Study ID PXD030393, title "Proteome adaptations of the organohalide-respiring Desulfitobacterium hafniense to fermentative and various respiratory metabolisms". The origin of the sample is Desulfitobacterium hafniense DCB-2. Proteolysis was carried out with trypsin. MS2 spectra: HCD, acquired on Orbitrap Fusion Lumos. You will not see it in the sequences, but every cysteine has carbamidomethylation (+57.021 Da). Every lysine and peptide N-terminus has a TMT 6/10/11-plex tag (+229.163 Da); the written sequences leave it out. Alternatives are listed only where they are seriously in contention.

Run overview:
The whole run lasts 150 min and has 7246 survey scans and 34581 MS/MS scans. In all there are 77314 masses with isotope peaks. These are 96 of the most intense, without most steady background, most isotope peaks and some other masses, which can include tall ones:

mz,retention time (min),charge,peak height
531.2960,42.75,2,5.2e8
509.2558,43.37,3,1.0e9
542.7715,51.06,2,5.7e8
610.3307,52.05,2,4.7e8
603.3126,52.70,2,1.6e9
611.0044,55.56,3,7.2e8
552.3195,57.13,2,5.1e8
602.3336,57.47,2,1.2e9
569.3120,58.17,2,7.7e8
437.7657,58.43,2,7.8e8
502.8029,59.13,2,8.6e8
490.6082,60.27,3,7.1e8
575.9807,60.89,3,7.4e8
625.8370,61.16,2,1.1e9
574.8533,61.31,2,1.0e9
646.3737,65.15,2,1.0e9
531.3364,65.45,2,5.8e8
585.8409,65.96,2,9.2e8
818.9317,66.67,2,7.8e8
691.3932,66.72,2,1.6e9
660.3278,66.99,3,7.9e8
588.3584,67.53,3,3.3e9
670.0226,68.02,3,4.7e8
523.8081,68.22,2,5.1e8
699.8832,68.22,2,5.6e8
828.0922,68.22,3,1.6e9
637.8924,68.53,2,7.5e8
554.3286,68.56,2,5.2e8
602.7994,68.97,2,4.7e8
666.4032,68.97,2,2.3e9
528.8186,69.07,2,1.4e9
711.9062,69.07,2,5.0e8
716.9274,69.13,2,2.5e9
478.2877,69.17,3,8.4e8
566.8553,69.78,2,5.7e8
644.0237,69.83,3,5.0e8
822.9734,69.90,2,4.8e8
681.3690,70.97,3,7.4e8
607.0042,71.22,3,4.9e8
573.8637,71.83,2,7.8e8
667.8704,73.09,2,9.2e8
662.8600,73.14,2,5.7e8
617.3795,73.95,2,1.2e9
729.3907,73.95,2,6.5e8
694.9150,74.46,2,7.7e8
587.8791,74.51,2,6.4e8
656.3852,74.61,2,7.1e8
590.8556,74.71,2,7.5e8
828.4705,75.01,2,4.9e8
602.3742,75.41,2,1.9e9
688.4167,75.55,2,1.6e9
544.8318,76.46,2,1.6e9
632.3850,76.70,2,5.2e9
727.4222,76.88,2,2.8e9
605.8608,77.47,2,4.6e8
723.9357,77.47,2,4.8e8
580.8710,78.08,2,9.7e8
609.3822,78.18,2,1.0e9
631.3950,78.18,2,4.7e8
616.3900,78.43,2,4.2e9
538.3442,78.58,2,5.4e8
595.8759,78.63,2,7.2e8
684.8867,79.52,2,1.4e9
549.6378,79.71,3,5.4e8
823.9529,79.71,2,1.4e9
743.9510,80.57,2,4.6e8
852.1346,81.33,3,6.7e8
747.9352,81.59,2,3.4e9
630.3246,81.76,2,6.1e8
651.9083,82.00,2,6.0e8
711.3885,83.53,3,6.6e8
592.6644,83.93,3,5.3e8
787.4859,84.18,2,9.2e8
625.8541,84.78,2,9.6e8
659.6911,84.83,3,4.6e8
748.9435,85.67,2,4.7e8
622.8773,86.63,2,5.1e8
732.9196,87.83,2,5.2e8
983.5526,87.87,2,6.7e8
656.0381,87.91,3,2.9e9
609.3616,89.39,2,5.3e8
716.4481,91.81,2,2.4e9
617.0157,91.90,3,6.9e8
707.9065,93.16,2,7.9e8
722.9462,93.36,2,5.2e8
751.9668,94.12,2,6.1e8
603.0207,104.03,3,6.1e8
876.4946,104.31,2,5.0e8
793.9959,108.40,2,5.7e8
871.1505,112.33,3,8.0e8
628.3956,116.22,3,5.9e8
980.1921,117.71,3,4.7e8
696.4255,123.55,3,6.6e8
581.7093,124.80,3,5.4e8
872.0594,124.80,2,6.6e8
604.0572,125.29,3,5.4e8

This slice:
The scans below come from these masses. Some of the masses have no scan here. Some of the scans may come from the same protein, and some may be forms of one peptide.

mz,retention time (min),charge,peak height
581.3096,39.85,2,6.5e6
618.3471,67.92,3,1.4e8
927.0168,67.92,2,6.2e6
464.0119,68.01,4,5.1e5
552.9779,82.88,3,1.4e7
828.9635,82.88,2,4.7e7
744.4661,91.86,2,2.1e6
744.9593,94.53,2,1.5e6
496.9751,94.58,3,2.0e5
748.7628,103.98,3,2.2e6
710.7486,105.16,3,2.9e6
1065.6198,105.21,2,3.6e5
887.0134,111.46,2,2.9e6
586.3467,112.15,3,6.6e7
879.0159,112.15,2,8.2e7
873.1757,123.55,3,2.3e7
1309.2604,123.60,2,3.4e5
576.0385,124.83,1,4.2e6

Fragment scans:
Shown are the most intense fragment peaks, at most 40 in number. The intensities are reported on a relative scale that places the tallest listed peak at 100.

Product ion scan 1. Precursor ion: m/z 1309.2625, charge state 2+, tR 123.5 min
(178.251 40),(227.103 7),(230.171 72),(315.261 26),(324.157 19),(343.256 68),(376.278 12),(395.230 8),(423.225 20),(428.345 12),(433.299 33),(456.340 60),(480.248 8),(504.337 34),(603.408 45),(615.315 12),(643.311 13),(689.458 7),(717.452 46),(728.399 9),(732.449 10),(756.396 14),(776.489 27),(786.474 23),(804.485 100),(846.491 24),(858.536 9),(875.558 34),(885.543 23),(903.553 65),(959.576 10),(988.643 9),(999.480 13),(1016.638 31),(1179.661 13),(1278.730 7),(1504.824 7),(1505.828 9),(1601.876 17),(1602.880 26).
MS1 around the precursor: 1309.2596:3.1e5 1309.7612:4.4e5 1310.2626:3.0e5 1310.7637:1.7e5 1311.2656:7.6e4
Matched peaks:
376.278,y1 +K
433.299,y2 +G
504.337,y3 +A
732.449,y5 +EV
846.491,y6 +N
959.576,y7 +I
1179.661,y9 +GY
1278.730,y10 +V
1504.824,y12 +PE
1601.876,y13 +P
343.256,b1 +L
456.340,b2 +I
603.408,b3 +F
717.452,b4 +N
804.485,b5 +S
903.553,b6 +V
1016.638,b7 +I
786.474,b5-H2O
885.543,b6-H2O
315.261,a1
428.345,a2
689.458,a4
776.489,a5
875.558,a6
988.643,a7
227.103,int(PE)
324.157,int(PPE)
423.225,int(PPEV)
480.248,int(PPEVG)
643.311,int(PPEVGY)
230.171,intact tag
1505.828,y12 13C
1602.880,y13 13C
Proposed sequence: LIFNSVIPPEVGYINEVAGK
Reliability: 0.99
From: DNA-directed RNA polymerase subunit beta' (rpoC, Q250N9)

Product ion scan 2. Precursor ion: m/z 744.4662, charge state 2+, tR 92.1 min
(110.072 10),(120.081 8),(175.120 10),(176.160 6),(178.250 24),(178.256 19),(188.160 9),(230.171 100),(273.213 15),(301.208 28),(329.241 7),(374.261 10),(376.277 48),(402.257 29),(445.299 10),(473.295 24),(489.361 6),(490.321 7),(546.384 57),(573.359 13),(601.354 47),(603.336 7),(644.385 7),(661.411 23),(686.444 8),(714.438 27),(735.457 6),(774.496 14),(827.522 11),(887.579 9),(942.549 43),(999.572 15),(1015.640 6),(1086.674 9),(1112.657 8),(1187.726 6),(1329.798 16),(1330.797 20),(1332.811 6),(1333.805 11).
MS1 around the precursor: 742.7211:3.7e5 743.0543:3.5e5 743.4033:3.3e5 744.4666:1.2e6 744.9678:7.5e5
Matched peaks:
376.277,y1 +K
489.361,y2 +I
546.384,y3 +G
661.411,y4 +D
774.496,y5 +L
887.579,y6 +L
1015.640,y7 +Q
1086.674,y8 +A
1187.726,y9 +T
301.208,b1 +A
402.257,b2 +T
473.295,b3 +A
601.354,b4 +Q
714.438,b5 +L
827.522,b6 +L
942.549,b7 +D
999.572,b8 +G
1112.657,b9 +I
644.385,y4-NH3
273.213,a1
374.261,a2
445.299,a3
573.359,a4
686.444,a5
735.457,p-H2O^2
230.171,intact tag
Proposed sequence: ATAQLLDGIK
Reliability: 0.99
From: DNA-directed RNA polymerase subunit beta' (rpoC, Q250N9)

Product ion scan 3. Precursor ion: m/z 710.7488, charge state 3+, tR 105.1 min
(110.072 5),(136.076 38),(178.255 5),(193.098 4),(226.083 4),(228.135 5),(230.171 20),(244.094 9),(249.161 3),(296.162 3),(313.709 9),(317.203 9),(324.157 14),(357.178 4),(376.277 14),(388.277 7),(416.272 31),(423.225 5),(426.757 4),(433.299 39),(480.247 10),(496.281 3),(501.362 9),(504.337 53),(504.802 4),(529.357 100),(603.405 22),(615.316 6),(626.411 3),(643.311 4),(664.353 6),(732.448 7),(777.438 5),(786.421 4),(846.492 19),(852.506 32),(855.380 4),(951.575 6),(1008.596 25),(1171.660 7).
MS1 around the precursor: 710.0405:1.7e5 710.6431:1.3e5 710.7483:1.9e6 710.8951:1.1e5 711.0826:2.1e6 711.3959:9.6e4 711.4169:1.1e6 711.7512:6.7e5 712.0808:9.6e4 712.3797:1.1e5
Against scan 1, the neutral mass is about 487.29 Da lighter. The peaks in common include scan 1's y1, y2, y3, y5 and y6. Moved by the same mass: scan 1's b5 to 317.203 (b1 here), b6 to 416.272 (b2 here), b7 to 529.357 (b3 here).
Matched peaks:
376.277,y1 +K
433.299,y2 +G
504.337,y3 +A
603.405,y4 +V
732.448,y5 +E
846.492,y6 +N
317.203,b1 +S
416.272,b2 +V
529.357,b3 +I
626.411,b4 +P
852.506,b6 +PE
951.575,b7 +V
1008.596,b8 +G
1171.660,b9 +Y
388.277,a2
501.362,a3
226.083,int(NE-H2O)
228.135,int(IN)
244.094,int(NE)
324.157,int(PPE)
357.178,int(INE)
423.225,int(PPEV)
480.247,int(PPEVG)
643.311,int(PPEVGY)
136.076,Imm-Y
230.171,intact tag
Proposed sequence: SVIPPEVGYINEVAGK
Reliability: 0.99
From: DNA-directed RNA polymerase subunit beta' (rpoC, Q250N9)

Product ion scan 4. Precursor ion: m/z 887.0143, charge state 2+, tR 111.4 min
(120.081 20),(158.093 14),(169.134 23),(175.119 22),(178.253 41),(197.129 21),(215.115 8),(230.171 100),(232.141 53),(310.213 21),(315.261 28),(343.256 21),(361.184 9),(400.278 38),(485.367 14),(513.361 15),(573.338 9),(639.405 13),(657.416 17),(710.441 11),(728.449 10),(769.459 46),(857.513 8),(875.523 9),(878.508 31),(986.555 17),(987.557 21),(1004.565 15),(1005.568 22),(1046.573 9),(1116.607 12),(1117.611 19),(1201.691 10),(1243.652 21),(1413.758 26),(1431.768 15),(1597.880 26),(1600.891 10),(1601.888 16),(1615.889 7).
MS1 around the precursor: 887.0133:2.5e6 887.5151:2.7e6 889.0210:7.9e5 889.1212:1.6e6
Matched peaks: no assignments
Proposed sequence: no peptide assigned

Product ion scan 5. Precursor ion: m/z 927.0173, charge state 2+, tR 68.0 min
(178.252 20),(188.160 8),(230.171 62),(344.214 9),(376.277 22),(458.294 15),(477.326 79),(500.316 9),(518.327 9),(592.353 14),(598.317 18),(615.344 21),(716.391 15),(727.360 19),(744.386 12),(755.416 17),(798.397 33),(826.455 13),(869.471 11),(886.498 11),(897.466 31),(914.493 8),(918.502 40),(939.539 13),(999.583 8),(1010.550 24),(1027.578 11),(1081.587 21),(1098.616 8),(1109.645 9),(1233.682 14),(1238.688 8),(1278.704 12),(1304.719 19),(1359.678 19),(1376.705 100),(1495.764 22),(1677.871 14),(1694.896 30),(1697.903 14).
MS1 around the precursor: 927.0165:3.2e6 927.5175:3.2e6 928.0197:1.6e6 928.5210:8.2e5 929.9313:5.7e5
Matched peaks:
376.277,y1 +K
477.326,y2 +T
592.353,y3 +D
755.416,y4 +Y
826.455,y5 +A
939.539,y6 +L
1109.645,y8 +AV
1238.688,y9 +E
344.214,b1 +N
500.316,b2 +R
615.344,b3 +D
744.386,b4 +E
914.493,b6 +AV
1027.578,b7 +L
1098.616,b8 +A
1376.705,b10 +YD
598.317,b3-NH3
727.360,b4-NH3
798.397,b5-NH3
897.466,b6-NH3
1010.550,b7-NH3
1081.587,b8-NH3
1359.678,b10-NH3
716.391,a4
886.498,a6
999.583,a7
918.502,p-NH3^2
230.171,intact tag
Proposed sequence: NRDEAVLAYDTK
Reliability: 0.99
From: DNA-directed RNA polymerase subunit beta' (rpoC, Q250N9)

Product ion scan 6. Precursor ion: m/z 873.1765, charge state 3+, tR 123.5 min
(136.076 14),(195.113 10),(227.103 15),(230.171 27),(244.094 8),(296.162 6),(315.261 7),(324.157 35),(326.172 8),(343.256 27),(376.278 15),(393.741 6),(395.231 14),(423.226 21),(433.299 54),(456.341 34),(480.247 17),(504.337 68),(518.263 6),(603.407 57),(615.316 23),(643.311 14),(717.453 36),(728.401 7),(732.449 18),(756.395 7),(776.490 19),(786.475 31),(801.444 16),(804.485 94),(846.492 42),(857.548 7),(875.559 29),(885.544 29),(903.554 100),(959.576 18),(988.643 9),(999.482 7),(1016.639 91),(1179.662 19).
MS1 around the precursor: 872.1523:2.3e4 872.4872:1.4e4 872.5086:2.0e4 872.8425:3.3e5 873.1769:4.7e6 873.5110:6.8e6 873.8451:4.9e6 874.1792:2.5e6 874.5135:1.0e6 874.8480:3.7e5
Same neutral mass as scan 1, in a different charge state and at about the same time. Shared peaks include scan 1's b7, y1, y2, y3, y5, y6, y7 and y9.
Matched peaks:
376.278,y1 +K
433.299,y2 +G
504.337,y3 +A
732.449,y5 +EV
846.492,y6 +N
959.576,y7 +I
1179.662,y9 +GY
801.444,y13^2
343.256,b1 +L
456.341,b2 +I
603.407,b3 +F
717.453,b4 +N
804.485,b5 +S
903.554,b6 +V
1016.639,b7 +I
786.475,b5-H2O
885.544,b6-H2O
315.261,a1
776.490,a5
875.559,a6
988.643,a7
195.113,int(PP)
227.103,int(PE)
244.094,int(NE)
324.157,int(PPE)
326.172,int(PEV)
423.226,int(PPEV)
480.247,int(PPEVG)
643.311,int(PPEVGY)
136.076,Imm-Y
230.171,intact tag
Proposed sequence: LIFNSVIPPEVGYINEVAGK
Reliability: 0.99
From: DNA-directed RNA polymerase subunit beta' (rpoC, Q250N9)

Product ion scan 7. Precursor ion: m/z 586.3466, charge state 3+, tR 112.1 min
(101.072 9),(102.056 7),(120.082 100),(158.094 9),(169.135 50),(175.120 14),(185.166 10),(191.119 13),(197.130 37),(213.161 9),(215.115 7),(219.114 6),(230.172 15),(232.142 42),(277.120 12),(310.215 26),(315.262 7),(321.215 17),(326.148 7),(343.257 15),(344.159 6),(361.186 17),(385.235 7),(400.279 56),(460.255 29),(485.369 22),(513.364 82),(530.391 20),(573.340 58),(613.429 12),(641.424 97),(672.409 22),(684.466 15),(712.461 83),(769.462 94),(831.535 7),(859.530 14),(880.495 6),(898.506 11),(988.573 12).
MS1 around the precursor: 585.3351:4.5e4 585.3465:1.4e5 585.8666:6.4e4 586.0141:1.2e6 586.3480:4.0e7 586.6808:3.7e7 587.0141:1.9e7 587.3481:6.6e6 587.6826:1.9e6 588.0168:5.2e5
Matched peaks:
175.120,y1 +R
232.142,y2 +G
361.186,y3 +E
460.255,y4 +V
573.340,y5 +L
672.409,y6 +V
769.462,y7 +P
385.235,y7^2
898.506,y8 +E
343.257,b1 +L
400.279,b2 +G
513.364,b3 +I
641.424,b4 +Q
712.461,b5 +A
859.530,b6 +F
988.573,b7 +E
158.094,y1-NH3
215.115,y2-NH3
344.159,y3-NH3
880.495,y8-H2O
315.262,a1
485.369,a3
613.429,a4
684.466,a5
831.535,a6
169.135,int(PV-CO)
185.166,int(VL-CO)
191.119,int(AF-CO)
197.130,int(PV)
213.161,int(VL)
219.114,int(AF)
277.120,int(FE)
310.215,int(PVL)
101.072,Imm-Q
102.056,Imm-E
120.082,Imm-F
230.172,intact tag
Proposed sequence: LGIQAFEPVLVEGR
Reliability: 0.99
From: DNA-directed RNA polymerase subunit beta' (rpoC, Q250N9)

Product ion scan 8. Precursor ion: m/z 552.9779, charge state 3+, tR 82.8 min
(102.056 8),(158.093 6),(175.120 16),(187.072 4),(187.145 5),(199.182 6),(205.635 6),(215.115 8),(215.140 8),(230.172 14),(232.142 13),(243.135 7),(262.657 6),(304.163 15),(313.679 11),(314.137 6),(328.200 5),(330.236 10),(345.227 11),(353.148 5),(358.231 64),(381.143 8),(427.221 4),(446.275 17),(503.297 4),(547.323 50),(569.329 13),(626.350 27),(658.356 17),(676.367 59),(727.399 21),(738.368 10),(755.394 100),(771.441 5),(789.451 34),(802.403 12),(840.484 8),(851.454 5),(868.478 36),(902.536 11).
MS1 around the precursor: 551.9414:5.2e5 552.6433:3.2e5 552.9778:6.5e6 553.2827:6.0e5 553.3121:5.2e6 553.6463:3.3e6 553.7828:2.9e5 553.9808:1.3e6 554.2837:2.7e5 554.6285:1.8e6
Matched peaks:
175.120,y1 +R
232.142,y2 +G
345.227,y3 +I
446.275,y4 +T
547.323,y5 +T
676.367,y6 +E
789.451,y7 +L
902.536,y8 +L
358.231,b1 +Q
569.329,b3 +PN
626.350,b4 +G
755.394,b5 +E
868.478,b6 +L
158.093,y1-NH3
215.115,y2-NH3
328.200,y3-NH3
658.356,y6-H2O
771.441,y7-H2O
738.368,b5-NH3
851.454,b6-NH3
330.236,a1
727.399,a5
840.484,a6
187.072,int(GE)
187.145,int(TI-CO)
215.140,int(TI)
243.135,int(EL)
102.056,Imm-E
230.172,intact tag
Proposed sequence: QPNGELLETTIGR
Reliability: 0.99
From: DNA-directed RNA polymerase subunit beta' (rpoC, Q250N9)

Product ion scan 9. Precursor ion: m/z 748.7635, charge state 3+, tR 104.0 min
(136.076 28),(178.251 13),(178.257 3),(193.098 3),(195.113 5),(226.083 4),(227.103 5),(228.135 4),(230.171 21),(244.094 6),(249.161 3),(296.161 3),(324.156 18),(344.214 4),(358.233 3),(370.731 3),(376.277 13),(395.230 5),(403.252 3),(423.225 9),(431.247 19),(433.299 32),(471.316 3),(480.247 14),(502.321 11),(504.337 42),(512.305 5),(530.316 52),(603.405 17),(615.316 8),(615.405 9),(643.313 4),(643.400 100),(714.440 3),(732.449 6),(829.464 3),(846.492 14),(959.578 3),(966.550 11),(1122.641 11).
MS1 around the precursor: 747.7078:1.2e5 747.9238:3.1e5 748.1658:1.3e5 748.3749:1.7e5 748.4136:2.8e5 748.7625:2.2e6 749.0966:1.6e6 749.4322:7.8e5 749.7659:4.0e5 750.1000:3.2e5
Against scan 3, the neutral mass is about 114.04 Da heavier. Shared peaks include that scan's y1, y2, y3, y4, y5 and y6. Shifted by that mass: scan 3's b1 to 431.247 (b2 here), b2 to 530.316 (b3 here), b3 to 643.400 (b4 here), b6 to 966.550 (b7 here), b8 to 1122.641 (b9 here).
Matched peaks:
376.277,y1 +K
433.299,y2 +G
504.337,y3 +A
603.405,y4 +V
732.449,y5 +E
846.492,y6 +N
959.578,y7 +I
344.214,b1 +N
431.247,b2 +S
530.316,b3 +V
643.400,b4 +I
966.550,b7 +PPE
1122.641,b9 +VG
714.440,y5-H2O
829.464,y6-NH3
512.305,b3-H2O
403.252,a2
502.321,a3
615.405,a4
195.113,int(PP)
226.083,int(NE-H2O)
227.103,int(PE)
228.135,int(IN)
244.094,int(NE)
324.156,int(PPE)
423.225,int(PPEV)
480.247,int(PPEVG)
643.313,int(PPEVGY)
136.076,Imm-Y
230.171,intact tag
Proposed sequence: NSVIPPEVGYINEVAGK
Reliability: 0.99
From: DNA-directed RNA polymerase subunit beta' (rpoC, Q250N9)

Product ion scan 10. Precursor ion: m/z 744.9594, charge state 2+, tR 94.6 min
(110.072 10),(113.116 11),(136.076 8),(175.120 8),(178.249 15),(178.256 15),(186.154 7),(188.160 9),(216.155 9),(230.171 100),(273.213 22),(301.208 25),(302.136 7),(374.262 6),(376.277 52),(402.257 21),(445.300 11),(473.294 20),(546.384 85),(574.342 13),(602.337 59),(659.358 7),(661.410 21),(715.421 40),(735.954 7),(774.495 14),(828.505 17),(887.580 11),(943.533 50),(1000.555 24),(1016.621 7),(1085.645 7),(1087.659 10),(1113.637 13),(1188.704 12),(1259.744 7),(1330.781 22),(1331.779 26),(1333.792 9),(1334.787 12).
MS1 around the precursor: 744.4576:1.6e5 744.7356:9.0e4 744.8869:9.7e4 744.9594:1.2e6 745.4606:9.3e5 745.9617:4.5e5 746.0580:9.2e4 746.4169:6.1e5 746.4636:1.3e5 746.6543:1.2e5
Compared with scan 2, the neutral mass is about 0.99 Da heavier. Recurring here: that scan's b1, b2, b3, y1, y3, y4, y5 and y6. Shifted by that mass: scan 2's b4 to 602.337, b5 to 715.421, b6 to 828.505, b7 to 943.533, b8 to 1000.555.
Matched peaks:
376.277,y1 +K
546.384,y3 +GI
661.410,y4 +D
774.495,y5 +L
887.580,y6 +L
1016.621,y7 +Q(deam)
1087.659,y8 +A
1188.704,y9 +T
301.208,b1 +A
402.257,b2 +T
473.294,b3 +A
602.337,b4 +Q(deam)
715.421,b5 +L
828.505,b6 +L
943.533,b7 +D
1000.555,b8 +G
1113.637,b9 +I
273.213,a1
374.262,a2
445.300,a3
574.342,a4
1085.645,a9
735.954,p-H2O^2
302.136,int(TAQ(deam))
230.171,intact tag
Proposed sequence: ATAQ(deam)LLDGIK
Reliability: 0.99
From: DNA-directed RNA polymerase subunit beta' (rpoC, Q250N9)

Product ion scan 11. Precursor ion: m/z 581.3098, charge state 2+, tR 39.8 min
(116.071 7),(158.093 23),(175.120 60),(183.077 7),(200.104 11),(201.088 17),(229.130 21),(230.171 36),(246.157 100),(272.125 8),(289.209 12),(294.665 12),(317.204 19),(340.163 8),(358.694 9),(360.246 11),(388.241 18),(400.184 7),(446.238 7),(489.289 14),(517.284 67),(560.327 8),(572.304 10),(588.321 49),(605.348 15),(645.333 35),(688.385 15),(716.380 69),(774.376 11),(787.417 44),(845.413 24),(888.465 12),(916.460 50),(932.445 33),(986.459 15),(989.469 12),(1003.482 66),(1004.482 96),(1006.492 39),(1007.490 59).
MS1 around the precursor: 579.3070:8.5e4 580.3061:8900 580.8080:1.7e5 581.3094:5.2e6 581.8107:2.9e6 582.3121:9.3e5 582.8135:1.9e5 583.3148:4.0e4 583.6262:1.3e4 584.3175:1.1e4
Matched peaks:
175.120,y1 +R
246.157,y2 +A
446.238,y4 +AE
645.333,y6 +AQ
774.376,y7 +E
845.413,y8 +A
317.204,b1 +S
388.241,b2 +A
517.284,b3 +E
588.321,b4 +A
716.380,b5 +Q
787.417,b6 +A
916.460,b7 +E
158.093,y1-NH3
229.130,y2-NH3
289.209,a1
360.246,a2
489.289,a3
560.327,a4
688.385,a5
888.465,a7
572.304,p-H2O^2
183.077,int(AE-H2O)
200.104,int(AQ)
201.088,int(AE)
272.125,int(AEA)
400.184,int(AEAQ)
230.171,intact tag
Proposed sequence: SAEAQAEAR
Reliability: 0.99
From: DNA-directed RNA polymerase subunit beta' (rpoC, Q250N9)

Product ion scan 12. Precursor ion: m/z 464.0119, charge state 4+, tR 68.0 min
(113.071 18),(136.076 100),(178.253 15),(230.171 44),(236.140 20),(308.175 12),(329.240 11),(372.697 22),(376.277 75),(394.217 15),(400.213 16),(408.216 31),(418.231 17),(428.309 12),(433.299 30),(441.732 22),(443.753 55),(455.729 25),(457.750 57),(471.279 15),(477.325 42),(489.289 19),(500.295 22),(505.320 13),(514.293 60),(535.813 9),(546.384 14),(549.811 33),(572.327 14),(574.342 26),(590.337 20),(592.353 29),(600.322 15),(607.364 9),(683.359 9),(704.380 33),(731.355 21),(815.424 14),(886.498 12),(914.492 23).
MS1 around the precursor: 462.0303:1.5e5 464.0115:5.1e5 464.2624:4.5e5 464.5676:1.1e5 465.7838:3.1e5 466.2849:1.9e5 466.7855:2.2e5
The same neutral mass as scan 5, at another charge and at about the same time. Shared peaks include scan 5's b6, y1, y2 and y3.
Matched peaks:
376.277,y1 +K
477.325,y2 +T
592.353,y3 +D
308.175,b3^2 +NRD
372.697,b4^2 +E
815.424,b5 +A
408.216,b5^2
914.492,b6 +V
457.750,b6^2
514.293,b7^2 +L
549.811,b8^2 +A
574.342,y3-H2O
886.498,a6
136.076,Imm-Y
230.171,intact tag
Proposed sequence: NRDEAVLAYDTK
Reliability: 0.99
From: DNA-directed RNA polymerase subunit beta' (rpoC, Q250N9)

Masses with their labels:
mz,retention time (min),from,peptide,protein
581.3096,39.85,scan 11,SAEAQAEAR,rpoC
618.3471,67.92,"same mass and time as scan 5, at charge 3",NRDEAVLAYDTK,rpoC
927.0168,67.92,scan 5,NRDEAVLAYDTK,rpoC
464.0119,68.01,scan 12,NRDEAVLAYDTK,rpoC
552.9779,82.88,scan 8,QPNGELLETTIGR,rpoC
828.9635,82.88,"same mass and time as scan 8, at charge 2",QPNGELLETTIGR,rpoC
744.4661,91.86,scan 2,ATAQLLDGIK,rpoC
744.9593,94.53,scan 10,ATAQ(deam)LLDGIK,rpoC
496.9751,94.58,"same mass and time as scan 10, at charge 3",ATAQ(deam)LLDGIK,rpoC
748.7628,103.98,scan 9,NSVIPPEVGYINEVAGK,rpoC
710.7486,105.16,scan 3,SVIPPEVGYINEVAGK,rpoC
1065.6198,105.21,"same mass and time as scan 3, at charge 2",SVIPPEVGYINEVAGK,rpoC
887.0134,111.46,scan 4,unknown,-
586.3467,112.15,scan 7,LGIQAFEPVLVEGR,rpoC
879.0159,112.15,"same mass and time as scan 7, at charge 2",LGIQAFEPVLVEGR,rpoC
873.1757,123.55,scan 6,LIFNSVIPPEVGYINEVAGK,rpoC
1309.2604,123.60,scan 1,LIFNSVIPPEVGYINEVAGK,rpoC
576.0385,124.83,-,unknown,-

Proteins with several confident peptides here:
- Scans 1, 2, 3, 5, 6, 7, 8, 9, 10, 11 and 12: 8 peptides of DNA-directed RNA polymerase subunit beta' (rpoC, Q250N9). These scans cover residues 427-440, 468-476, 524-535, 547-579 and 597-606 of its 1161 residues.